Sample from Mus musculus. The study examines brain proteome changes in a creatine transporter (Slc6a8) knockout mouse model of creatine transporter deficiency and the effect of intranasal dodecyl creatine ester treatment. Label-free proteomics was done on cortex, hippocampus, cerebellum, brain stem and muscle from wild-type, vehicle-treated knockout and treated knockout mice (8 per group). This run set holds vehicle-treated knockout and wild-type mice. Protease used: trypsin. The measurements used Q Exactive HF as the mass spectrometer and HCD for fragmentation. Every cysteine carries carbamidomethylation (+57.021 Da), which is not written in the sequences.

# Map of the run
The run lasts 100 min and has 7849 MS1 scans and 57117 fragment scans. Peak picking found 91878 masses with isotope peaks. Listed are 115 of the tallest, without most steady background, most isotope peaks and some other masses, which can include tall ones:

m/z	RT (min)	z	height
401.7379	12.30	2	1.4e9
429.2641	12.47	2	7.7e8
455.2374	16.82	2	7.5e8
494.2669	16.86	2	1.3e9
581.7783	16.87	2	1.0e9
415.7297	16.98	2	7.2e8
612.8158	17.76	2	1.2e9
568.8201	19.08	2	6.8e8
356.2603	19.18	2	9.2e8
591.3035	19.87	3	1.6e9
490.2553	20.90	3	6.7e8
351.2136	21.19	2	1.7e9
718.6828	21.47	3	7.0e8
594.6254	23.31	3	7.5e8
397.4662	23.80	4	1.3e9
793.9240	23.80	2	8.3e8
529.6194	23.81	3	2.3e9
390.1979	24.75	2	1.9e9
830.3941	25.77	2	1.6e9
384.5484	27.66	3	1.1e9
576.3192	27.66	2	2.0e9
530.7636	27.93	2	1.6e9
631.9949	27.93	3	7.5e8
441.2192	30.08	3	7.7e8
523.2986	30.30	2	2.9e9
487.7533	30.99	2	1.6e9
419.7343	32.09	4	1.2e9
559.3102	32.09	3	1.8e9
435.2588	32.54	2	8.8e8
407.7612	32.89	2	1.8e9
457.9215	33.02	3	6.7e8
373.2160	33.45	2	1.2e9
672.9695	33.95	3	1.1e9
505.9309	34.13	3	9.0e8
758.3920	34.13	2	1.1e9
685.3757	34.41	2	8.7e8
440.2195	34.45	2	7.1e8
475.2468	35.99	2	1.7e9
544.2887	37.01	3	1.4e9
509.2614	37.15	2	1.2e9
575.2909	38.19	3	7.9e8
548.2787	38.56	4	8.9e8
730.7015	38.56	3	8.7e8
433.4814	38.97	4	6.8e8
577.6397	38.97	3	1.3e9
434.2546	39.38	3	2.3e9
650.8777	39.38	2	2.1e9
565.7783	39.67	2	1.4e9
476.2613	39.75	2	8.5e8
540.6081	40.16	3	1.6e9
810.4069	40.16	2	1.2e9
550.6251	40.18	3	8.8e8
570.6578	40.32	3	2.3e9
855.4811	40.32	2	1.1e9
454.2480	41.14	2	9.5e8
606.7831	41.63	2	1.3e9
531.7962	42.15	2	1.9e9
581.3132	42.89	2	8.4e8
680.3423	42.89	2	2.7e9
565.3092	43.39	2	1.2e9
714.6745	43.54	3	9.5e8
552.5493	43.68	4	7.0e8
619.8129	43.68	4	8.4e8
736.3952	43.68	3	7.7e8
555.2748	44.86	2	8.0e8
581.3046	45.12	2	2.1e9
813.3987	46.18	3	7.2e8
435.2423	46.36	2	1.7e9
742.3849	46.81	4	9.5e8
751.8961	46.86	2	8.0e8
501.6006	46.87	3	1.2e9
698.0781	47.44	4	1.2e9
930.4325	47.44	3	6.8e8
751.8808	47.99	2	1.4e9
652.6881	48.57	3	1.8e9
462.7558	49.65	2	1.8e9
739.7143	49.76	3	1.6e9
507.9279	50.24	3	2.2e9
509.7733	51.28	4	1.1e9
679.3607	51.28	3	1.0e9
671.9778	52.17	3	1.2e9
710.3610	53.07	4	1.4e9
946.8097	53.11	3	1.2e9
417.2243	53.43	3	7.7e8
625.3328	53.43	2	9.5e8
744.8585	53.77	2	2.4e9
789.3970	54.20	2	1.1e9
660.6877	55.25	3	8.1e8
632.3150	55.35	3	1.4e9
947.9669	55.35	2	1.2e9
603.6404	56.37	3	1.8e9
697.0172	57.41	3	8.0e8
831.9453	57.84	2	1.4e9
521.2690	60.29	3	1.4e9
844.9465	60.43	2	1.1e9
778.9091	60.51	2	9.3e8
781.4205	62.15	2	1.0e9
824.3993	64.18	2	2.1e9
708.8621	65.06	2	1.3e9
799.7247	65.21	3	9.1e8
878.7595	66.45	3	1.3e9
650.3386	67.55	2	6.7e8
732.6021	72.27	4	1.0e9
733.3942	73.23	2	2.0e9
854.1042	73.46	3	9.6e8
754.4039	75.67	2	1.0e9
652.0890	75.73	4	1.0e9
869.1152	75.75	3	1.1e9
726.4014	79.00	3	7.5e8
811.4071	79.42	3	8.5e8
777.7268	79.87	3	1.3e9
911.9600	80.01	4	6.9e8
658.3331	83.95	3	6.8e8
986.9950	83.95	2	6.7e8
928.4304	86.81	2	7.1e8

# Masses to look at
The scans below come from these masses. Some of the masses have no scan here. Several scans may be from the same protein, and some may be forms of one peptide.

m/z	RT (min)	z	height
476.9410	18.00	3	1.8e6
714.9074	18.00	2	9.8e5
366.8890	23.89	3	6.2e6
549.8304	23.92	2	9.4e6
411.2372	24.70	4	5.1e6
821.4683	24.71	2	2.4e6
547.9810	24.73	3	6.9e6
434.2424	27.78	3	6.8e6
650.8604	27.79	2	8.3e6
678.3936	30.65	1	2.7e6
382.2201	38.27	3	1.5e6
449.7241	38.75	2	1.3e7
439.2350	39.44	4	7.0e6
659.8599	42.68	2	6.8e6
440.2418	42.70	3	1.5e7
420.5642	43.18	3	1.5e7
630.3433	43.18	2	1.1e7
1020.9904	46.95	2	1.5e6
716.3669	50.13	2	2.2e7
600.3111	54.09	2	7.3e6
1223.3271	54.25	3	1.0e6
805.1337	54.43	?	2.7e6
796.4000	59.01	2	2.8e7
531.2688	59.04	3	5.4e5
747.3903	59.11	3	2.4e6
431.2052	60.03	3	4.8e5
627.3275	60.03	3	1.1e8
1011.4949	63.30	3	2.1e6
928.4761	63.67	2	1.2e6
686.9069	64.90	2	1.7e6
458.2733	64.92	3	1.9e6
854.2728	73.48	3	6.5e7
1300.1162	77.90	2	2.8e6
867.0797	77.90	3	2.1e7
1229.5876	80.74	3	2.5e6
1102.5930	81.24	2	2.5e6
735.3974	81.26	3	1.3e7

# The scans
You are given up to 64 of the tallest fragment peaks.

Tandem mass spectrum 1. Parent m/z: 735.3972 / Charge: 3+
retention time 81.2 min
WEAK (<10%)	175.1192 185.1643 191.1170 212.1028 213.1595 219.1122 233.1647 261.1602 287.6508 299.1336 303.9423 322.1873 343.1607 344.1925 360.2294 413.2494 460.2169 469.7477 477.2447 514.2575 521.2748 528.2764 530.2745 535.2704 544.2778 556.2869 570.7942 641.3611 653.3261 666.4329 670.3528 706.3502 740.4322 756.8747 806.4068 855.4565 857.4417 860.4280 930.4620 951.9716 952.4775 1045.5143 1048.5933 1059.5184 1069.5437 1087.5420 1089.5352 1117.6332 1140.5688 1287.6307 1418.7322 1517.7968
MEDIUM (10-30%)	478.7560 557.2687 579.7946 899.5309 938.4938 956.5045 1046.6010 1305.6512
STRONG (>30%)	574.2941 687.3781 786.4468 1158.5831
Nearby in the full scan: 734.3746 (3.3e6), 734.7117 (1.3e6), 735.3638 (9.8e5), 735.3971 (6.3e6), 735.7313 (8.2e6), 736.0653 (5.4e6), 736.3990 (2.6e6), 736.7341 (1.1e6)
Ion assignments: 175.1192 = y1, 185.1643 = int. LV-CO, 191.1170 = int. AF-CO, 212.1028 = int. PN, 213.1595 = int. LV, 219.1122 = int. AF, 233.1647 = int. FL-CO, 261.1602 = int. FL, 287.6508 = y5 2+, 299.1336 = int. PNS, 343.1607 = int. QVD, 344.1925 = y6 2+, 360.2294 = int. FLV, 413.2494 = b4, 460.2169 = y4-NH3, 469.7477 = b9-H2O 2+, 477.2447 = y4, 478.7560 = b9 2+, 528.2764 = b5, 535.2704 = b10-H2O 2+, 544.2778 = b10 2+, 556.2869 = y5-H2O, 557.2687 = y5-NH3, 570.7942 = b11-H2O 2+, 574.2941 = y5, 579.7946 = b11 2+, 641.3611 = b6, 653.3261 = b12 2+, 670.3528 = y6-NH3, 687.3781 = y6, 740.4322 = b7, 786.4468 = y7, 855.4565 = b8, 899.5309 = y8, 938.4938 = b9-H2O, 956.5045 = b9, 1046.6010 = y9, 1069.5437 = b10-H2O, 1087.5420 = b10, 1117.6332 = y10, 1140.5688 = b11-H2O, 1158.5831 = b11, 1287.6307 = b12-H2O, 1305.6512 = b12, 1418.7322 = b13, 1517.7968 = b14
Top candidate: KGQVDLVDTMAFLVIPNSTR (very strong)

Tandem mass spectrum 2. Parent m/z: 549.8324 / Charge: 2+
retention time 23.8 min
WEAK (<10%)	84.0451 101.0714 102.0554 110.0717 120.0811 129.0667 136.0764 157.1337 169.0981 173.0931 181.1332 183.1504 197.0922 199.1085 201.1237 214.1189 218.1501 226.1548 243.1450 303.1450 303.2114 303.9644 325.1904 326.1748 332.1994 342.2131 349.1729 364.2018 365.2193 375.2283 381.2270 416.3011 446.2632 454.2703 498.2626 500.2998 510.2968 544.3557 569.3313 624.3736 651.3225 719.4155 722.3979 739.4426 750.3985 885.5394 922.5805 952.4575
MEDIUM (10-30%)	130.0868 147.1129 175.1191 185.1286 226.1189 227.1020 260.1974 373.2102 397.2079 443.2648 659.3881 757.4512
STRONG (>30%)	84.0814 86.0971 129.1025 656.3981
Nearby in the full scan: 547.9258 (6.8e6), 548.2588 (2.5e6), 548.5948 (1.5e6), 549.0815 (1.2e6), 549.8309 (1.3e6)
Ion assignments: 84.0814 = imm. K-NH3, 86.0971 = imm. L/I, 129.1025 = y1-H2O, 130.0868 = y1-NH3, 147.1129 = y1, 197.0922 = b2-NH3, 214.1189 = b2, 260.1974 = y2, 325.1904 = b3-NH3, 342.2131 = b3, 375.2283 = y3, 397.2079 = int. PIAD, 443.2648 = b4, 446.2632 = y4, 500.2998 = y9 2+, 510.2968 = int. PIADL, 656.3981 = y6, 739.4426 = y7-H2O, 757.4512 = y7, 885.5394 = y8
Top candidate: VNKTPIADLK (very strong)

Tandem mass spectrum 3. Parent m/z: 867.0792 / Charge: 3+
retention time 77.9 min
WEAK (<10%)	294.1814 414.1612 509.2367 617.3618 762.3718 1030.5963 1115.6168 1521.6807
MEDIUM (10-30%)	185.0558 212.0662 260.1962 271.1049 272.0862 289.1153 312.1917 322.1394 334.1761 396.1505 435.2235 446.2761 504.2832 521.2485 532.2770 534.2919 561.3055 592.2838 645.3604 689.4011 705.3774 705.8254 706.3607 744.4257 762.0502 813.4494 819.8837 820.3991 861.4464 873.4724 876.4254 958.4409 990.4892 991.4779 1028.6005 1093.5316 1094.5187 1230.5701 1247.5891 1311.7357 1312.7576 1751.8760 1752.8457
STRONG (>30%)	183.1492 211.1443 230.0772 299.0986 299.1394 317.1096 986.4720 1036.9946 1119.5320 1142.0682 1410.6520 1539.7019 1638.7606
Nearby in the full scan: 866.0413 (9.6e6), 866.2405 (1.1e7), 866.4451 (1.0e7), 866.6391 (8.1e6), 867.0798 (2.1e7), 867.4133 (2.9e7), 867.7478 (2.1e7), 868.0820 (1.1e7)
Ion assignments: 183.1492 = int. PI-CO, 211.1443 = int. PI, 212.0662 = b3-H2O, 230.0772 = b3, 260.1962 = y2, 289.1153 = a4, 294.1814 = int. PIT-H2O, 299.0986 = b4-H2O, 312.1917 = int. PIT, 317.1096 = b4, 322.1394 = int. TGY, 334.1761 = int. GYL, 396.1505 = b5-H2O, 414.1612 = b5, 435.2235 = int. ITGY, 446.2761 = y3, 509.2367 = b6-H2O, 532.2770 = int. PITGY, 561.3055 = y4, 645.3604 = int. PITGYL, 689.4011 = y5, 705.8254 = y11 2+, 819.8837 = y13 2+, 861.4464 = y7, 876.4254 = y14 2+, 986.4720 = y16 2+, 990.4892 = y8, 1036.9946 = y17 2+, 1093.5316 = y18 2+, 1119.5320 = y9, 1142.0682 = y19 2+, 1230.5701 = y10-NH3, 1247.5891 = y10, 1410.6520 = y11, 1521.6807 = y12-H2O, 1539.7019 = y12, 1638.7606 = y13
Top candidate: DGGSPITGYLVEYQEEGDKDWIK (very strong)

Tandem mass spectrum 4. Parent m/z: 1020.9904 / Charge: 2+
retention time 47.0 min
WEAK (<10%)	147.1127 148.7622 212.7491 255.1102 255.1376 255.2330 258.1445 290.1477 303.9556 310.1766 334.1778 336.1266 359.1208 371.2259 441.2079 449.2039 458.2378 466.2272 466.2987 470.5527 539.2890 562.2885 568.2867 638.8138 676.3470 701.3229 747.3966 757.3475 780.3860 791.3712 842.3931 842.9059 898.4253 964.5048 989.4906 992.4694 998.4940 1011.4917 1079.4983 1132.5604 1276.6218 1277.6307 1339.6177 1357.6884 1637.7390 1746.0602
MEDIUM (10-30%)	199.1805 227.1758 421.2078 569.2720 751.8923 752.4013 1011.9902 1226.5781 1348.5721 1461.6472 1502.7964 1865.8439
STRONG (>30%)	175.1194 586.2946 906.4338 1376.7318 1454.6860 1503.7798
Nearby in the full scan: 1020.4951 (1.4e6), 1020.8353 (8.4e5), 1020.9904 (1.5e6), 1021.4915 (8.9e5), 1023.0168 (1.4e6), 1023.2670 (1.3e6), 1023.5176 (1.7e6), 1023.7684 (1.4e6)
Ion assignments: 175.1194 = y1, 199.1805 = int. II-CO, 227.1758 = int. II, 258.1445 = a3, 290.1477 = y2, 334.1778 = int. GYI, 421.2078 = a4, 441.2079 = y4-NH3, 449.2039 = b4, 458.2378 = y4, 562.2885 = b5, 568.2867 = y5-H2O, 569.2720 = y5-NH3, 586.2946 = y5, 701.3229 = y6, 906.4338 = y15 2+, 1011.4917 = prec-H2O 2+, 1011.9902 = prec-H2O 2+ 13C, 1348.5721 = y11-NH3, 1454.6860 = b12, 1865.8439 = b16
Top candidate: IDGYIISYREEDQPADR as its M+1 isotope (very strong)

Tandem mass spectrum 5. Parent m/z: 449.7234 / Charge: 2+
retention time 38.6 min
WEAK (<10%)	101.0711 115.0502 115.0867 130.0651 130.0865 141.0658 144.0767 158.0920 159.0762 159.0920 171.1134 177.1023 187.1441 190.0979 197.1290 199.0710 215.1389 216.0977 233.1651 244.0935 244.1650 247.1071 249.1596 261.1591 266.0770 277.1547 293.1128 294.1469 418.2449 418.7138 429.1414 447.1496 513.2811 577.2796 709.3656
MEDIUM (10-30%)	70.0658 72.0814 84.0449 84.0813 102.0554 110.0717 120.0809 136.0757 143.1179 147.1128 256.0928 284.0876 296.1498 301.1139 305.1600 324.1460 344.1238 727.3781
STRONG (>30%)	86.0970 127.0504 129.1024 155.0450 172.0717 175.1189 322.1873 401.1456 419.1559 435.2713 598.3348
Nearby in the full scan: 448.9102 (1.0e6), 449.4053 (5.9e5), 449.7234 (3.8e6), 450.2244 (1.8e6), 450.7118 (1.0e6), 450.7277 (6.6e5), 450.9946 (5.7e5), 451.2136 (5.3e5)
Ion assignments: 84.0449 = imm. E-H2O, 86.0970 = imm. L/I, 102.0554 = imm. E, 120.0809 = imm. F, 136.0757 = imm. Y, 144.0767 = a2, 155.0450 = b2-NH3, 158.0920 = y1-NH3, 172.0717 = b2, 175.1189 = y1, 216.0977 = int. NE-CO, 233.1651 = int. IF-CO, 244.0935 = int. NE, 249.1596 = int. YI-CO, 261.1591 = int. IF, 277.1547 = int. YI, 284.0876 = b3-NH3, 293.1128 = int. EY, 301.1139 = b3, 305.1600 = y2-NH3, 322.1873 = y2, 418.2449 = y3-NH3, 435.2713 = y3, 447.1496 = b4-NH3, 598.3348 = y4, 709.3656 = y5-H2O, 727.3781 = y5
Top candidate: GNEYIFR (weak); or GNEYLFR (weak)
The sequence fits with Ile and with Leu.

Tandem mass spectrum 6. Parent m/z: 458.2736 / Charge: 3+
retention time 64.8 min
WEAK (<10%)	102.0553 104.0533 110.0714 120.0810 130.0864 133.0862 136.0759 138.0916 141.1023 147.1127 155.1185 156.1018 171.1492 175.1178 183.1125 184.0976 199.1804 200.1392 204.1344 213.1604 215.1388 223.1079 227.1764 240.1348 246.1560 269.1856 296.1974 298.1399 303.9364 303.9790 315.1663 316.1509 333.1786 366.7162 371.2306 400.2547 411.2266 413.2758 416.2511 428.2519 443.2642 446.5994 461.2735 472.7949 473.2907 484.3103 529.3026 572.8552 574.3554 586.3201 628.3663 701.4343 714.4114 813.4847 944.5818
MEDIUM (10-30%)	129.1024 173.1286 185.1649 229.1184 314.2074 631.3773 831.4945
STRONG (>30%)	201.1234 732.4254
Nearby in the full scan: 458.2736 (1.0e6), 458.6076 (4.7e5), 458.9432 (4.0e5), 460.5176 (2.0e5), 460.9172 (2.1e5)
Ion assignments: 102.0553 = imm. E, 129.1024 = y1-H2O, 130.0864 = y1-NH3, 147.1127 = y1, 185.1649 = int. IV-CO, 199.1804 = int. LI-CO, 201.1234 = a2, 204.1344 = y2, 213.1604 = int. IV, 227.1764 = int. LI, 229.1184 = b2, 296.1974 = int. LSL-H2O, 298.1399 = b3-H2O, 314.2074 = int. LSL, 315.1663 = y3-H2O, 316.1509 = b3, 333.1786 = y3, 366.7162 = y7 2+, 371.2306 = int. LKE, 400.2547 = int. TGLK, 411.2266 = b4-H2O, 413.2758 = int. SLIV, 416.2511 = y8 2+, 428.2519 = int. GLKE, 443.2642 = y4-H2O, 461.2735 = y4, 472.7949 = y9 2+, 572.8552 = y11 2+, 574.3554 = y5, 631.3773 = y6, 714.4114 = y7-H2O, 732.4254 = y7, 813.4847 = y8-H2O, 831.4945 = y8, 944.5818 = y9
Top candidate: DLSLIVTGLKEGK (very strong)

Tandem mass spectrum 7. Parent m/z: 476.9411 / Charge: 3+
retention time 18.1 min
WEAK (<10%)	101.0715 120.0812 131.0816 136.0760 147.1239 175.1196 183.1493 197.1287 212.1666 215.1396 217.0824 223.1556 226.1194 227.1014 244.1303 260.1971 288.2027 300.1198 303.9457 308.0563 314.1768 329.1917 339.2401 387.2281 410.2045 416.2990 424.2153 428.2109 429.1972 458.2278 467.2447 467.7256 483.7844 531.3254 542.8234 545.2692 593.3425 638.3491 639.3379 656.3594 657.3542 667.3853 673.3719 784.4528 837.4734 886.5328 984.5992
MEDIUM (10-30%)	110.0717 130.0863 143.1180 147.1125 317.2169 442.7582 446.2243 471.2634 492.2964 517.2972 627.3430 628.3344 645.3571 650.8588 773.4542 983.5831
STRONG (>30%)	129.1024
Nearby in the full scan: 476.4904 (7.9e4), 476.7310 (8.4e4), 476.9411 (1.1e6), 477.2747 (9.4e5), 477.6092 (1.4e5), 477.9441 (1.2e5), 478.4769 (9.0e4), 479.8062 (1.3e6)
Ion assignments: 101.0715 = imm. Q, 129.1024 = y1-H2O, 130.0863 = y1-NH3, 147.1125 = y1, 217.0824 = int. DT, 226.1194 = b2-H2O, 227.1014 = b2-NH3, 244.1303 = b2, 260.1971 = y2, 314.1768 = y6-H2O 2+, 317.2169 = y3, 339.2401 = int. PIK, 387.2281 = y7 2+, 428.2109 = b4-H2O, 429.1972 = b4-NH3, 446.2243 = b4, 471.2634 = prec-NH3 3+, 483.7844 = y9-NH3 2+, 492.2964 = y9 2+, 517.2972 = y5, 542.8234 = y10 2+, 593.3425 = y11 2+, 627.3430 = y6-H2O, 628.3344 = y6-NH3, 638.3491 = b6-H2O, 639.3379 = b6-NH3, 645.3571 = y6, 650.8588 = y12 2+, 656.3594 = b6, 773.4542 = y7, 784.4528 = b7, 886.5328 = y8, 983.5831 = y9
Top candidate: KDTTPIKQAEGIK (very strong)

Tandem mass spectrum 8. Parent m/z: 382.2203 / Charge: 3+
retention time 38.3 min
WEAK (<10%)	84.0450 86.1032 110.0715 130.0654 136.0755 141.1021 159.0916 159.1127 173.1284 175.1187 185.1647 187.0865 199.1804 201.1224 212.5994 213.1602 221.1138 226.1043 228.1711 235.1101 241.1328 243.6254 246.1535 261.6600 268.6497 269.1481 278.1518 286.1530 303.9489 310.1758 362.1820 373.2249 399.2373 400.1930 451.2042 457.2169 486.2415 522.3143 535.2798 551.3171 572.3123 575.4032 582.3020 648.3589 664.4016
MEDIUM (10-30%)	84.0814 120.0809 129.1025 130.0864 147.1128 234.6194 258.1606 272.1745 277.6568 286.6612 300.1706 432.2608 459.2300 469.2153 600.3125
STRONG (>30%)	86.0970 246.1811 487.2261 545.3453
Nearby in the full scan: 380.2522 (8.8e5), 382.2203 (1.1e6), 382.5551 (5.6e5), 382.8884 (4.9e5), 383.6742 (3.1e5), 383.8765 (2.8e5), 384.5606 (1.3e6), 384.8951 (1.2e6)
Ion assignments: 84.0450 = imm. E-H2O, 84.0814 = imm. K-NH3, 86.0970 = imm. L/I, 129.1025 = y1-H2O, 130.0864 = y1-NH3, 147.1128 = y1, 159.0916 = imm. W, 173.1284 = int. SL-CO, 201.1224 = int. SL, 228.1711 = y2-H2O, 235.1101 = b4-H2O 2+, 246.1811 = y2, 272.1745 = int. LW-CO, 286.1530 = b2, 300.1706 = int. LW, 399.2373 = int. LWV, 400.1930 = b3, 432.2608 = y3, 459.2300 = a4, 469.2153 = b4-H2O, 487.2261 = b4, 545.3453 = y4, 572.3123 = a5, 582.3020 = b5-H2O, 600.3125 = b5
Top candidate: ERNSLLWVK (weak); or ERNSILWVK (weak)
The sequence fits with Ile and with Leu.

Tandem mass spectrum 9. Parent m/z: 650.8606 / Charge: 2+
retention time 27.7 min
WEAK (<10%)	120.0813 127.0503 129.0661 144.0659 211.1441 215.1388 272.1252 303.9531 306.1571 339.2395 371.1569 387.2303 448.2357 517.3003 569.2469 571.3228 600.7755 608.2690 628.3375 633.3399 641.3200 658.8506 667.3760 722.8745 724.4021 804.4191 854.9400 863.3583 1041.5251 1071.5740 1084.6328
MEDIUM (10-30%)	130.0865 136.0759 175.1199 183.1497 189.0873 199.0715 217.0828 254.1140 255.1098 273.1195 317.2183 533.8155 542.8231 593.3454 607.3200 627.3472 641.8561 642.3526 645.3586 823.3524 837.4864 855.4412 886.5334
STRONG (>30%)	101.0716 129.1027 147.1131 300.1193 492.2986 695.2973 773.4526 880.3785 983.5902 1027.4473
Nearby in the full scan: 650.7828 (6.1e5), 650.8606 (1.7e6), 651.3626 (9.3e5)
Relative to scan 7, the neutral mass is about 128.09 Da lighter. Shared peaks include that scan's y6, y7, y7 2+, y8, y9, y9 2+, y10 2+ and y11 2+.
Ion assignments: 101.0716 = imm. Q, 129.1027 = y1-H2O, 130.0865 = y1-NH3, 147.1131 = y1, 183.1497 = int. PI-CO, 189.0873 = a2, 199.0715 = b2-H2O, 211.1441 = int. PI, 217.0828 = b2, 300.1193 = b3-H2O, 317.2183 = y3, 339.2395 = int. PIK, 387.2303 = y7 2+, 492.2986 = y9 2+, 517.3003 = y5, 533.8155 = y10-H2O 2+, 542.8231 = y10 2+, 593.3454 = y11 2+, 627.3472 = y6-H2O, 628.3375 = y6-NH3, 641.8561 = prec-H2O 2+, 642.3526 = prec-NH3 2+, 645.3586 = y6, 667.3760 = int. PIKQAE, 773.4526 = y7, 886.5334 = y8, 983.5902 = y9, 1041.5251 = b10, 1084.6328 = y10
Top candidate: DTTPIKQAEGIK (very strong)

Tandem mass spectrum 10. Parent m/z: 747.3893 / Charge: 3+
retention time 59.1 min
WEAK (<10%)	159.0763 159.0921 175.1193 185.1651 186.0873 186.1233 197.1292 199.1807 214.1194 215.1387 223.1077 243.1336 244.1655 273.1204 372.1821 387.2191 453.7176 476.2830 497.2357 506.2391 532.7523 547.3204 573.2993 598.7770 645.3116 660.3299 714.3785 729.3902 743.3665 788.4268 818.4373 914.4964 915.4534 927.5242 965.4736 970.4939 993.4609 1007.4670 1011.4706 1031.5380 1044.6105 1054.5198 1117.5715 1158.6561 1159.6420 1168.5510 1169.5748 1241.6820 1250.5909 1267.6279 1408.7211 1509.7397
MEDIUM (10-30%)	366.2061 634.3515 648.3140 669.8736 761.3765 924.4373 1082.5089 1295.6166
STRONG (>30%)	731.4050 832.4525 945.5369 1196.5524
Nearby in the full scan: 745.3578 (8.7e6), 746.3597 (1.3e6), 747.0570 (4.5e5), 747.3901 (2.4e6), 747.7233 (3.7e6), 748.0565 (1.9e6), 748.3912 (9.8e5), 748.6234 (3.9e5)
Ion assignments: 159.0763 = int. SA, 159.0921 = imm. W, 175.1193 = y1, 186.0873 = int. AN, 186.1233 = int. NV-CO, 197.1292 = int. LT-H2O, 214.1194 = int. NV, 215.1387 = int. LT, 273.1204 = int. SAN, 366.2061 = y7 2+, 387.2191 = b3, 453.7176 = b7-H2O 2+, 476.2830 = y4, 497.2357 = b8-H2O 2+, 506.2391 = b8 2+, 532.7523 = b9-H2O 2+, 547.3204 = y5, 573.2993 = b4, 598.7770 = b10 2+, 634.3515 = y6, 648.3140 = b11 2+, 660.3299 = b5, 714.3785 = y7-NH3, 731.4050 = y7, 743.3665 = b6-H2O, 761.3765 = b6, 832.4525 = y8, 924.4373 = b7, 927.5242 = y9-H2O, 945.5369 = y9, 993.4609 = b8-H2O, 1011.4706 = b8, 1044.6105 = y10, 1054.5198 = a9, 1082.5089 = b9, 1158.6561 = y11, 1168.5510 = a10, 1196.5524 = b10, 1267.6279 = a11, 1295.6166 = b11, 1509.7397 = b13
Top candidate: RMVWSTYSANVLTPSATVTR (very strong)

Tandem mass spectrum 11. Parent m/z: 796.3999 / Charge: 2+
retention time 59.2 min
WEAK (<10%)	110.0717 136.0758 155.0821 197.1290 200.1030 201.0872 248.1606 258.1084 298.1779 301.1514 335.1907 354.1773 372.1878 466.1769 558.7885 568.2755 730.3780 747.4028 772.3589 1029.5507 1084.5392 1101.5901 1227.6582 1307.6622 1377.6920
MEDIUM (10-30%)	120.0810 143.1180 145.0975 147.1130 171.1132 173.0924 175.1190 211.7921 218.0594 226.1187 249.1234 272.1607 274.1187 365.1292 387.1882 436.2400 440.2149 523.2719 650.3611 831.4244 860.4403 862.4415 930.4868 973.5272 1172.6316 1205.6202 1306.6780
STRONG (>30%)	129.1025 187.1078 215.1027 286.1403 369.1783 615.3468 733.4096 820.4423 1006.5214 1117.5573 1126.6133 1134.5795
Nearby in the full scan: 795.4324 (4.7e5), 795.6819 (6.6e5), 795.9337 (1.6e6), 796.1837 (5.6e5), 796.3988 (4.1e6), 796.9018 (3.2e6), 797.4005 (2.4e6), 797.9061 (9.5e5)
Ion assignments: 129.1025 = y1-H2O, 143.1180 = int. VA-CO, 145.0975 = int. AT-CO, 147.1130 = y1, 155.0821 = int. AT-H2O, 171.1132 = int. VA, 173.0924 = int. AT, 187.1078 = a2, 200.1030 = int. AQ, 215.1027 = b2, 272.1607 = int. VAT, 274.1187 = int. WS, 286.1403 = b3, 298.1779 = int. SPL, 301.1514 = int. TAQ, 335.1907 = y3, 369.1783 = b4-H2O, 372.1878 = int. ATAQ, 387.1882 = b4, 436.2400 = y4, 440.2149 = b5-H2O, 523.2719 = y5, 558.7885 = y10-H2O 2+, 568.2755 = b6-H2O, 730.3780 = y14-NH3 2+, 733.4096 = y7, 772.3589 = b7, 820.4423 = y8, 1006.5214 = y9, 1117.5573 = y10-NH3, 1134.5795 = y10, 1205.6202 = y11, 1377.6920 = y13
Top candidate: DVATAQWSPLSTTSK (very strong)

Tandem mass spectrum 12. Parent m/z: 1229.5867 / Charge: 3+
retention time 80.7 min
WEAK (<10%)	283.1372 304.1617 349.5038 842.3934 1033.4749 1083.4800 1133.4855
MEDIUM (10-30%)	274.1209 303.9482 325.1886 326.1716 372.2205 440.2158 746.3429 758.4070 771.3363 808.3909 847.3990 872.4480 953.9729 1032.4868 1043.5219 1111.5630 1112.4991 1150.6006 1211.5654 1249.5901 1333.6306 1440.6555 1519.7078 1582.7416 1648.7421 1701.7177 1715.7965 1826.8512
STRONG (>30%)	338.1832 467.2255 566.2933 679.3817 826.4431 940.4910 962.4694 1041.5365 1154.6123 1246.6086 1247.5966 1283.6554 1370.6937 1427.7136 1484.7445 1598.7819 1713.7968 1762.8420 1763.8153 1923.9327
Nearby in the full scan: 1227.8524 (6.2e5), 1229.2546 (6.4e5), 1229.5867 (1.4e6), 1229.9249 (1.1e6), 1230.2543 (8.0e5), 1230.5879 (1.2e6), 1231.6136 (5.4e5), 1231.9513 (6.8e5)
Ion assignments: 274.1209 = int. SW, 283.1372 = b3-H2O, 325.1886 = int. NPL, 326.1716 = int. PLD, 338.1832 = y2, 440.2158 = int. NPLD, 467.2255 = y3, 566.2933 = y4, 679.3817 = y5, 758.4070 = b7, 826.4431 = y6, 872.4480 = b8, 940.4910 = y7, 953.9729 = y17-NH3 2+, 962.4694 = y17 2+, 1032.4868 = b9, 1041.5365 = y8, 1154.6123 = y9, 1211.5654 = y21-H2O 2+, 1246.6086 = b11, 1283.6554 = y10, 1333.6306 = b12, 1370.6937 = y11, 1427.7136 = y12, 1484.7445 = y13, 1519.7078 = b13, 1598.7819 = y14, 1648.7421 = b14, 1713.7968 = y15, 1923.9327 = y17
Top candidate: VSNVTKENCTISWENPLDNGGSEITNFIVEYR as its M+1 isotope (moderate); or VSNVTKENCTISWEN(deam)PLDNGGSEITNFIVEYR (very weak)
Either deamidation, or the instrument picked a heavier isotope.

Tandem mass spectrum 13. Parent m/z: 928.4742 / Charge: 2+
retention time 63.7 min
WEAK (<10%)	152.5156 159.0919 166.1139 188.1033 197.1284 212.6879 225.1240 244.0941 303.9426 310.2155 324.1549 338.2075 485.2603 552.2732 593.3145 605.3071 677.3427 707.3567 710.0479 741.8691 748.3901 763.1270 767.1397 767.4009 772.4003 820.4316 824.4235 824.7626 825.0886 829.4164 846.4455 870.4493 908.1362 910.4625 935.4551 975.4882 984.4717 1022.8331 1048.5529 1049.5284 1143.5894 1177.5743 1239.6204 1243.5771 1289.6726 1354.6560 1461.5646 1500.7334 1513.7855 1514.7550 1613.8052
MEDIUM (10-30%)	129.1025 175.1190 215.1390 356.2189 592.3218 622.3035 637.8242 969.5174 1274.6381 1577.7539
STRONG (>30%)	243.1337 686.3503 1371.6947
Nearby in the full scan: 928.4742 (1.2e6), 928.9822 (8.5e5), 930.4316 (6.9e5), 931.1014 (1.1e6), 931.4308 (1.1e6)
Ion assignments: 129.1025 = y1-H2O, 215.1390 = a2, 225.1240 = b2-H2O, 243.1337 = b2, 324.1549 = int. EPP, 338.2075 = b3-H2O, 356.2189 = b3, 485.2603 = b4, 592.3218 = y5, 637.8242 = y11 2+, 677.3427 = y12-H2O 2+, 686.3503 = y12 2+, 707.3567 = y6, 741.8691 = y13-H2O 2+, 820.4316 = y7, 935.4551 = y8, 1048.5529 = y9, 1177.5743 = y10, 1274.6381 = y11, 1354.6560 = y12-NH3, 1371.6947 = y12, 1500.7334 = y13, 1613.8052 = y14
Top candidate: EILEPPEIDLDASMRK (very strong)

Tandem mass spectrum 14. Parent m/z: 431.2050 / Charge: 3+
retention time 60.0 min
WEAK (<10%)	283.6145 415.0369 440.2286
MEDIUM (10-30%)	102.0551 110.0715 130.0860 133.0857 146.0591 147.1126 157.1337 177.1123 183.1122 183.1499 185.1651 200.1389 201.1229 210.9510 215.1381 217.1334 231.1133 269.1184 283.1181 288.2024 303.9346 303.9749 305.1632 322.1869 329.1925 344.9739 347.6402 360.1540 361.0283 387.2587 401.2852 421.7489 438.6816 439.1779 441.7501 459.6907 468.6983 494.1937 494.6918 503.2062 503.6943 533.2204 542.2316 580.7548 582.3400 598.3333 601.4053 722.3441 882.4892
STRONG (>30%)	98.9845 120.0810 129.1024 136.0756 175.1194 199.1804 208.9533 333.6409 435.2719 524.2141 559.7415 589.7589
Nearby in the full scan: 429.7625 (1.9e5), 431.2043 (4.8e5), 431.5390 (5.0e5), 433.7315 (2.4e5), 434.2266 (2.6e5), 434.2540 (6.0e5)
Ion assignments: 102.0551 = imm. E, 120.0810 = imm. F, 136.0756 = imm. Y, 175.1194 = y1, 199.1804 = a2, 305.1632 = y2-NH3, 322.1869 = y2, 435.2719 = y3, 459.6907 = y7-H2O 2+, 468.6983 = y7 2+, 524.2141 = y8-H2O 2+, 533.2204 = y8 2+, 580.7548 = y9-H2O 2+, 589.7589 = y9 2+, 598.3333 = y4
Top candidate: LIEGNEYIFR, carrying a calcium ion in place of two protons (+37.947 Da) at an undetermined site (weak); or LLEGNEYIFR with a calcium ion in place of two protons (+37.947 Da) (unlocalised) (weak)
The sequence fits with Ile and with Leu.

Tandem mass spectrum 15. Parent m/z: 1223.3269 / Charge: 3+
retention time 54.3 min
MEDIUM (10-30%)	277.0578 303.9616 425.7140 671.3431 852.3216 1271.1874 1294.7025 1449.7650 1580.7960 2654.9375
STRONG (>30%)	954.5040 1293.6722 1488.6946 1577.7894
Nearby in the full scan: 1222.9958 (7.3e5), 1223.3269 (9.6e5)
Ion assignments: 671.3431 = b6, 954.5040 = y9, 1293.6722 = y12
Top candidate: VKAENEVGIGEPSLPSRPVVAKDPIEPPGPPTNFK as its M+2 isotope (weak)

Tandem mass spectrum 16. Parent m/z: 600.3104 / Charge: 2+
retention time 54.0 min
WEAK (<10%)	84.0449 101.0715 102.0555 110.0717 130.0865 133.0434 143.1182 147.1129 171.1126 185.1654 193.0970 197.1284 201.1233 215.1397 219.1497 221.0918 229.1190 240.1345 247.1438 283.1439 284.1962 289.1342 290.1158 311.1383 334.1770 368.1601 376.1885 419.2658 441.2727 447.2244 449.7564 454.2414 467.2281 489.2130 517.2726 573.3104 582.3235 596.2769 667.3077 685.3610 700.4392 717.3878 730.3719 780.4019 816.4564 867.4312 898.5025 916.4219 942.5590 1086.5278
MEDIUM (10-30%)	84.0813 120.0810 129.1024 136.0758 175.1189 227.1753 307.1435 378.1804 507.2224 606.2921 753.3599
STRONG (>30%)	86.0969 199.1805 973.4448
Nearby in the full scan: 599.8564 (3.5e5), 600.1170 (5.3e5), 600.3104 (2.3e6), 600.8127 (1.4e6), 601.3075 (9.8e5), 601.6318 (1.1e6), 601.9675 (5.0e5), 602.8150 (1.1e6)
Ion assignments: 84.0449 = imm. E-H2O, 84.0813 = imm. K-NH3, 86.0969 = imm. L/I, 102.0555 = imm. E, 120.0810 = imm. F, 129.1024 = y1-H2O, 130.0865 = y1-NH3, 133.0434 = imm. C(cam), 136.0758 = imm. Y, 143.1182 = int. IG-CO, 147.1129 = y1, 171.1126 = int. IG, 193.0970 = int. GY-CO, 199.1805 = a2, 201.1233 = int. VE-CO, 219.1497 = int. FV-CO, 221.0918 = int. GY, 227.1753 = b2, 229.1190 = int. VE, 247.1438 = int. FV, 283.1439 = int. YF-CO, 284.1962 = b3, 289.1342 = y2-H2O, 290.1158 = y2-NH3, 307.1435 = y2, 311.1383 = int. YF, 334.1770 = int. IGY, 368.1601 = int. GYF, 376.1885 = int. FVE, 378.1804 = y3, 447.2244 = int. FVEA, 467.2281 = int. GYFV, 489.2130 = y4-H2O, 507.2224 = y4, 606.2921 = y5, 753.3599 = y6, 916.4219 = y7, 973.4448 = y8, 1086.5278 = y9
Top candidate: IIGYFVEACK (very strong)

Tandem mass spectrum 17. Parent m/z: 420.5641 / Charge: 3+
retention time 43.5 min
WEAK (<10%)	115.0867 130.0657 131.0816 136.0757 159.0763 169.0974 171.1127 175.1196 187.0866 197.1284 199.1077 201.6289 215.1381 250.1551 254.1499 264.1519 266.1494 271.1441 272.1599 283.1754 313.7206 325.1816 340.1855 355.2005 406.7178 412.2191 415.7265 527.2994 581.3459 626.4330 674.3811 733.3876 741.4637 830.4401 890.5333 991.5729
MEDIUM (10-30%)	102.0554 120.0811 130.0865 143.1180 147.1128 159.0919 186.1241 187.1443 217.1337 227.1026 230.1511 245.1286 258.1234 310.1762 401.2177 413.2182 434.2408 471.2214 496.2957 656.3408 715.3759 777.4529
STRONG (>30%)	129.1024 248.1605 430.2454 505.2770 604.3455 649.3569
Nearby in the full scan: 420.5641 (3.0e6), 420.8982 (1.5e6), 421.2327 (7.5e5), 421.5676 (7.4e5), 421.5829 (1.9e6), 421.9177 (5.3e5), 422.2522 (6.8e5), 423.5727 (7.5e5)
Ion assignments: 102.0554 = imm. E, 120.0811 = imm. F, 129.1024 = y1-H2O, 130.0865 = y1-NH3, 143.1180 = int. VA-CO, 147.1128 = y1, 159.0919 = imm. W, 169.0974 = b2-NH3, 171.1127 = int. VA, 186.1241 = b2, 199.1077 = int. PE-CO, 217.1337 = int. PF-CO, 227.1026 = int. PE, 230.1511 = y2-H2O, 245.1286 = int. PF, 248.1605 = y2, 258.1234 = int. AW, 264.1519 = b5 2+, 266.1494 = b3-NH3, 283.1754 = b3, 406.7178 = y7-H2O 2+, 413.2182 = b4-NH3, 415.7265 = y7 2+, 430.2454 = b4, 434.2408 = y3, 471.2214 = int. PFPE, 505.2770 = y4, 527.2994 = b5, 604.3455 = y5, 656.3408 = b6, 715.3759 = y6-H2O, 733.3876 = y6, 830.4401 = y7
Top candidate: GKPFPEVAWTK (very strong)

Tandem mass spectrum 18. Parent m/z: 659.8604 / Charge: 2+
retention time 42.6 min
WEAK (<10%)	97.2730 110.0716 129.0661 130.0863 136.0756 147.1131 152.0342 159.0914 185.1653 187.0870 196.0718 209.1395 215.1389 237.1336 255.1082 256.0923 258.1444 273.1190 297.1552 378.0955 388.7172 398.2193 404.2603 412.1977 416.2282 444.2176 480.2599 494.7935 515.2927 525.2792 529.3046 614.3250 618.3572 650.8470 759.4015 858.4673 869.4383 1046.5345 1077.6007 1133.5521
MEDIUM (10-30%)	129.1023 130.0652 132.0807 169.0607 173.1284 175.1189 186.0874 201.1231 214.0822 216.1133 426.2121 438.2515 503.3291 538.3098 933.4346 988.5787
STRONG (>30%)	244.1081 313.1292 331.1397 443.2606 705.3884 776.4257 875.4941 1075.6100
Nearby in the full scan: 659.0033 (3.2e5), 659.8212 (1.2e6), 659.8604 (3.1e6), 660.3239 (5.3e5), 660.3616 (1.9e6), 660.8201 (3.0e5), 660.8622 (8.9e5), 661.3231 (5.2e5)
Ion assignments: 159.0914 = imm. W, 173.1284 = int. SI-CO, 175.1189 = y1, 201.1231 = int. SI, 216.1133 = a2, 244.1081 = b2, 258.1444 = int. VAS, 313.1292 = b3-H2O, 331.1397 = b3, 388.7172 = y7 2+, 404.2603 = y3, 426.2121 = b4-H2O, 438.2515 = y8 2+, 494.7935 = y9 2+, 503.3291 = y4, 525.2792 = b5-H2O, 529.3046 = y10-H2O 2+, 538.3098 = y10 2+, 614.3250 = b6, 618.3572 = y5, 705.3884 = y6, 759.4015 = y7-NH3, 776.4257 = y7, 858.4673 = y8-NH3, 875.4941 = y8, 988.5787 = y9, 1075.6100 = y10
Top candidate: GWSIVASDVTKR (very strong)

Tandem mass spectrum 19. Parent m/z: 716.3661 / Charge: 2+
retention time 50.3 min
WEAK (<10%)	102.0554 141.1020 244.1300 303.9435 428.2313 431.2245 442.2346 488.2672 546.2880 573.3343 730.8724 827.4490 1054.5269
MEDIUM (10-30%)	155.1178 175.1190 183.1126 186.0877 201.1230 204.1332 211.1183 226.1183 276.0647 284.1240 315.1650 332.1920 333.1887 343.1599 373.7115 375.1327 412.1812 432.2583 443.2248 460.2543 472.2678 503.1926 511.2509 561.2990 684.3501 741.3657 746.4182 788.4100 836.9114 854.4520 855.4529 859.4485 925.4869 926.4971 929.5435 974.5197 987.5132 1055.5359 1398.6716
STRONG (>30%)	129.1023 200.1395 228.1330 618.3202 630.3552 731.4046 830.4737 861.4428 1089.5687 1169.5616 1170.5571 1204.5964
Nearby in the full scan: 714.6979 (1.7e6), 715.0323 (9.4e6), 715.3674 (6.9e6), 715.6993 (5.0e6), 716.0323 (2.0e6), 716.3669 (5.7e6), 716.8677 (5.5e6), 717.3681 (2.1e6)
Ion assignments: 129.1023 = y1-H2O, 183.1126 = int. VT-H2O, 186.0877 = int. QG, 200.1395 = a2, 201.1230 = int. VT, 204.1332 = y2, 228.1330 = b2, 276.0647 = int. DC, 315.1650 = a3, 332.1920 = y3, 343.1599 = b3, 375.1327 = int. DCV, 443.2248 = y4-NH3, 460.2543 = y4, 503.1926 = b4, 573.3343 = y5, 630.3552 = y6, 731.4046 = y7, 830.4737 = y8, 929.5435 = y9, 1089.5687 = y10, 1204.5964 = y11
Top candidate: NLDCVVTGLQQGK (very strong)
Another precursor seems to contribute: ARPFPDGLAEDIDKGEVSAR (3+, m/z 715.03): 175.1190 = y1, 333.1887 = y3, 432.2583 = y4, 472.2678 = b4, 561.2990 = y5, 618.3202 = y6, 741.3657 = b7, 746.4182 = y7, 854.4520 = b8, 861.4428 = y8, 925.4869 = b9, 974.5197 = y9, 1054.5269 = b10, 1169.5616 = b11

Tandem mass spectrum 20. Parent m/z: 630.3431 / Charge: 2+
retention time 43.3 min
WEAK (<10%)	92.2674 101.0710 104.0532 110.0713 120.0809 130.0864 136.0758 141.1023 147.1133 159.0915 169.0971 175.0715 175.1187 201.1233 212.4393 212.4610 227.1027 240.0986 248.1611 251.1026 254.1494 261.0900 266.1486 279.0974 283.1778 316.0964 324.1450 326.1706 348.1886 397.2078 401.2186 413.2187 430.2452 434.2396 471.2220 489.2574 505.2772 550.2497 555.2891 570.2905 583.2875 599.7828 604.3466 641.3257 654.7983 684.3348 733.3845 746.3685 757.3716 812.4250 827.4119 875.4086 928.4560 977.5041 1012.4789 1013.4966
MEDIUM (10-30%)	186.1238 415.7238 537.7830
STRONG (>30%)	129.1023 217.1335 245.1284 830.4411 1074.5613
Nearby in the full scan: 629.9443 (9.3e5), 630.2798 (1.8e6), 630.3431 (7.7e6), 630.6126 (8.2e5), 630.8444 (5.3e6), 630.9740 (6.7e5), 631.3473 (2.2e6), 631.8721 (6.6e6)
Same neutral mass as scan 17, at another charge and at about the same time. The peaks in common include scan 17's y1, y2, y3, y4, y5, y6, y7 and y7 2+.
Ion assignments: 120.0809 = imm. F, 129.1023 = y1-H2O, 130.0864 = y1-NH3, 147.1133 = y1, 159.0915 = imm. W, 169.0971 = b2-NH3, 186.1238 = b2, 217.1335 = int. PF-CO, 227.1027 = int. PE, 245.1284 = int. PF, 248.1611 = y2, 266.1486 = b3-NH3, 283.1778 = b3, 326.1706 = int. PEV, 397.2078 = int. PEVA, 413.2187 = b4-NH3, 415.7238 = y7 2+, 430.2452 = b4, 434.2396 = y3, 471.2220 = int. PFPE, 489.2574 = y8 2+, 505.2772 = y4, 537.7830 = y9 2+, 570.2905 = int. PFPEV, 583.2875 = int. PEVAW, 604.3466 = y5, 641.3257 = int. PFPEVA, 684.3348 = int. PEVAWT, 733.3845 = y6, 812.4250 = y7-H2O, 830.4411 = y7, 977.5041 = y8, 1074.5613 = y9
Top candidate: GKPFPEVAWTK (very strong)

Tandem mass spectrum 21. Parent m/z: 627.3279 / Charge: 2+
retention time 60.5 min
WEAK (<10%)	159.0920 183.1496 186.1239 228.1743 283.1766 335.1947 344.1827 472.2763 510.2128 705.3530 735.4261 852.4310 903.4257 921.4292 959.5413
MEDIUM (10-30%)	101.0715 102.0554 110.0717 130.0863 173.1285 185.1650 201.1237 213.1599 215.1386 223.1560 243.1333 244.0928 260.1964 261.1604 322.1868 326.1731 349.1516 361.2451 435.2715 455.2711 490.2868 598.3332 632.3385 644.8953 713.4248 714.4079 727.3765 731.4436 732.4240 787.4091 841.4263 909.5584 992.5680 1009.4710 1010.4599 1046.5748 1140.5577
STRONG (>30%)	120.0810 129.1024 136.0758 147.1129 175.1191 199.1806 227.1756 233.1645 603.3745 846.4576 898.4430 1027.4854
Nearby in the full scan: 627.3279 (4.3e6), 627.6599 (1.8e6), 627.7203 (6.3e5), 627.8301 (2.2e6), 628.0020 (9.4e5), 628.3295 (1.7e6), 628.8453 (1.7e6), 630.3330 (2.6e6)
Ion assignments: 102.0554 = imm. E, 120.0810 = imm. F, 136.0758 = imm. Y, 175.1191 = y1, 199.1806 = a2, 227.1756 = b2, 322.1868 = y2, 435.2715 = y3, 598.3332 = y4, 727.3765 = y5, 841.4263 = y6, 898.4430 = y7, 1009.4710 = y8-H2O, 1010.4599 = y8-NH3, 1027.4854 = y8
Top candidate: LIEGNEYIFR (weak); or LLEGNEYIFR (weak)
The sequence fits with Ile and with Leu.
Another precursor seems to contribute: VKNAYEESLDQLETLK (3+, m/z 627.33): 147.1129 = y1, 260.1964 = y2, 361.2451 = y3, 490.2868 = y4, 603.3745 = y5, 705.3530 = b6, 846.4576 = y7, 921.4292 = b8, 959.5413 = y8, 1046.5748 = y9

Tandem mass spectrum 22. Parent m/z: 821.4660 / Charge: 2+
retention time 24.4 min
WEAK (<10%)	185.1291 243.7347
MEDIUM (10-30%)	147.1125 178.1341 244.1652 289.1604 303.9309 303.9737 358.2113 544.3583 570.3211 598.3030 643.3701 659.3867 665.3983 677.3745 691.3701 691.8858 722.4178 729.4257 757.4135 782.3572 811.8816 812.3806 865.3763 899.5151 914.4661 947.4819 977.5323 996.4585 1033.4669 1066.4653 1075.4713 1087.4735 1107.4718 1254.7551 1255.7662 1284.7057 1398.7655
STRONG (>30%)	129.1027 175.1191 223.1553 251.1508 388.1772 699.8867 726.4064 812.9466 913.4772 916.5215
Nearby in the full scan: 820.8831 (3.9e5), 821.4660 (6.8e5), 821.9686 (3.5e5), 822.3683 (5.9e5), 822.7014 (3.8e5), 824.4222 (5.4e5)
Ion assignments: 129.1027 = y1-H2O, 147.1125 = y1, 244.1652 = y2, 358.2113 = y3, 388.1772 = b3, 665.3983 = y6, 691.3701 = b13-NH3 2+, 699.8867 = b13 2+, 722.4178 = y7, 726.4064 = b6, 812.9466 = prec-NH3 2+, 916.5215 = y9, 977.5323 = b9, 1254.7551 = y12, 1255.7662 = y12 13C, 1398.7655 = b13
Top candidate: ACRPIKPPGPPINPK (very strong)

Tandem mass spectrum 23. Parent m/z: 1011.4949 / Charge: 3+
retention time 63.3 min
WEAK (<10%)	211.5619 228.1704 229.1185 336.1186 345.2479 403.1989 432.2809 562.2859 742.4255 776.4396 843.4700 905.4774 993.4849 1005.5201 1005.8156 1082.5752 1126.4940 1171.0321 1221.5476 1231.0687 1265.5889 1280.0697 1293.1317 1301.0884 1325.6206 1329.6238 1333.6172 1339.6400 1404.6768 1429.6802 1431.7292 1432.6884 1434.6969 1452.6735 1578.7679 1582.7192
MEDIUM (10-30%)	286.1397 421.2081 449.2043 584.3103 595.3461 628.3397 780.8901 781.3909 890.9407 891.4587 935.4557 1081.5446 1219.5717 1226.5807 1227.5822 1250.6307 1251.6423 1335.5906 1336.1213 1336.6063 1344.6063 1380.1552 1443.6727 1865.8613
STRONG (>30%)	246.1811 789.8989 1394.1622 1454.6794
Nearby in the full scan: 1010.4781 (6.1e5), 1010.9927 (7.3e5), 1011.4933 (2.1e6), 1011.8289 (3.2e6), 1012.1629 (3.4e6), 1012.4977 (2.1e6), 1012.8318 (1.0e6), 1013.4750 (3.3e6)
Ion assignments: 228.1704 = y2-H2O, 229.1185 = b2, 246.1811 = y2, 286.1397 = b3, 336.1186 = int. DGY, 345.2479 = y3, 421.2081 = a4, 432.2809 = y4, 449.2043 = b4, 562.2859 = b5, 584.3103 = y9 2+, 595.3461 = y5, 780.8901 = y13-H2O 2+, 781.3909 = y13-NH3 2+, 789.8989 = y13 2+, 935.4557 = y23 3+, 993.4849 = y8-H2O, 1005.8156 = prec-NH3 3+, 1171.0321 = y19-NH3 2+, 1219.5717 = b20 2+, 1227.5822 = y20-NH3 2+, 1301.0884 = b21 2+, 1335.5906 = b22-H2O 2+, 1336.1213 = b22-NH3 2+, 1339.6400 = b11, 1344.6063 = b22 2+, 1394.1622 = b23 2+, 1434.6969 = b24-H2O 2+, 1443.6727 = b24 2+, 1454.6794 = b12, 1578.7679 = y13, 1582.7192 = b13, 1865.8613 = b16
Top candidate: IDGYIISYREEDQPADRWTEYSVVK (very strong)

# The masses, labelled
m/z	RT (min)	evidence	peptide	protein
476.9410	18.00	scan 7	KDTTPIKQAEGIK	Ttn
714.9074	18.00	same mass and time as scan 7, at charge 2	KDTTPIKQAEGIK	Ttn
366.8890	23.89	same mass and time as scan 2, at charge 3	VNKTPIADLK	Ttn
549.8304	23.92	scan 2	VNKTPIADLK	Ttn
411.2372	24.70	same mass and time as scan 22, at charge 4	ACRPIKPPGPPINPK	Ttn
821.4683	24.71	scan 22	ACRPIKPPGPPINPK	Ttn
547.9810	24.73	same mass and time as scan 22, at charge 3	ACRPIKPPGPPINPK	Ttn
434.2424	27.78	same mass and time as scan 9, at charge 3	DTTPIKQAEGIK	Ttn
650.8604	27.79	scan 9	DTTPIKQAEGIK	Ttn
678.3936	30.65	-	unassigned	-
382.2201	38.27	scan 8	ERNSLLWVK (I or L uncertain)	Ttn
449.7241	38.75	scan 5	GNEYIFR (I or L uncertain)	Ttn
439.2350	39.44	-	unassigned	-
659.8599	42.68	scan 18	GWSIVASDVTKR	Ttn
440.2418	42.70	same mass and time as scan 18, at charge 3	GWSIVASDVTKR	Ttn
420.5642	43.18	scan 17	GKPFPEVAWTK	Ttn
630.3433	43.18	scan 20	GKPFPEVAWTK	Ttn
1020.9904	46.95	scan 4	IDGYIISYREEDQPADR as its M+1 isotope	Ttn
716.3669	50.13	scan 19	NLDCVVTGLQQGK	Ttn
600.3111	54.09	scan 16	IIGYFVEACK	Ttn
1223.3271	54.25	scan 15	VKAENEVGIGEPSLPSRPVVAKDPIEPPGPPTNFK as its M+2 isotope (uncertain)	Ttn, if the peptide is right
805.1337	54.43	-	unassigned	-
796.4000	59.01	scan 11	DVATAQWSPLSTTSK	Ttn
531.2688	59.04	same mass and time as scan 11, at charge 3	DVATAQWSPLSTTSK	Ttn
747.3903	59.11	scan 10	RMVWSTYSANVLTPSATVTR	Ttn
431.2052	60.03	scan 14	LIEGNEYIFR with a calcium ion in place of two protons (+37.947 Da) (unlocalised) (I or L uncertain)	Ttn
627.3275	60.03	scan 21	LIEGNEYIFR (I or L uncertain)	Ttn
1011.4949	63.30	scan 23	IDGYIISYREEDQPADRWTEYSVVK	Ttn
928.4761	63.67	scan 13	EILEPPEIDLDASMRK	Ttn
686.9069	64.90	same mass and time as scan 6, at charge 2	DLSLIVTGLKEGK	Ttn
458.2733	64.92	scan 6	DLSLIVTGLKEGK	Ttn
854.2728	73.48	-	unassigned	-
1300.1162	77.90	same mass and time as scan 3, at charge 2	DGGSPITGYLVEYQEEGDKDWIK	Ttn
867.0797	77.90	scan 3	DGGSPITGYLVEYQEEGDKDWIK	Ttn
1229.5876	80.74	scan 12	VSNVTKENCTISWENPLDNGGSEITNFIVEYR as its M+1 isotope (uncertain)	Ttn
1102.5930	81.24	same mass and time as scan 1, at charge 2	KGQVDLVDTMAFLVIPNSTR	Ttn
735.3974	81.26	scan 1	KGQVDLVDTMAFLVIPNSTR	Ttn

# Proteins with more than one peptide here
- Scans 1, 2, 3, 4, 5, 6, 7, 8, 9, 10, 11, 12, 13, 14, 16, 17, 18, 19, 20, 21, 22 and 23: 20 peptides of Titin (Ttn, A2ASS6). These scans cover residues 19139-19153, 19225-19247, 19253-19265, 19541-19550, 19586-19600, 19799-19830, 19836-19847, 20016-20026, 20129-20158, 20388-20403, 20440-20459, 20619-20656, 20921-20929, 21010-21019 and 21120-21132 of its 35213 residues. Scan 15 may belong here too.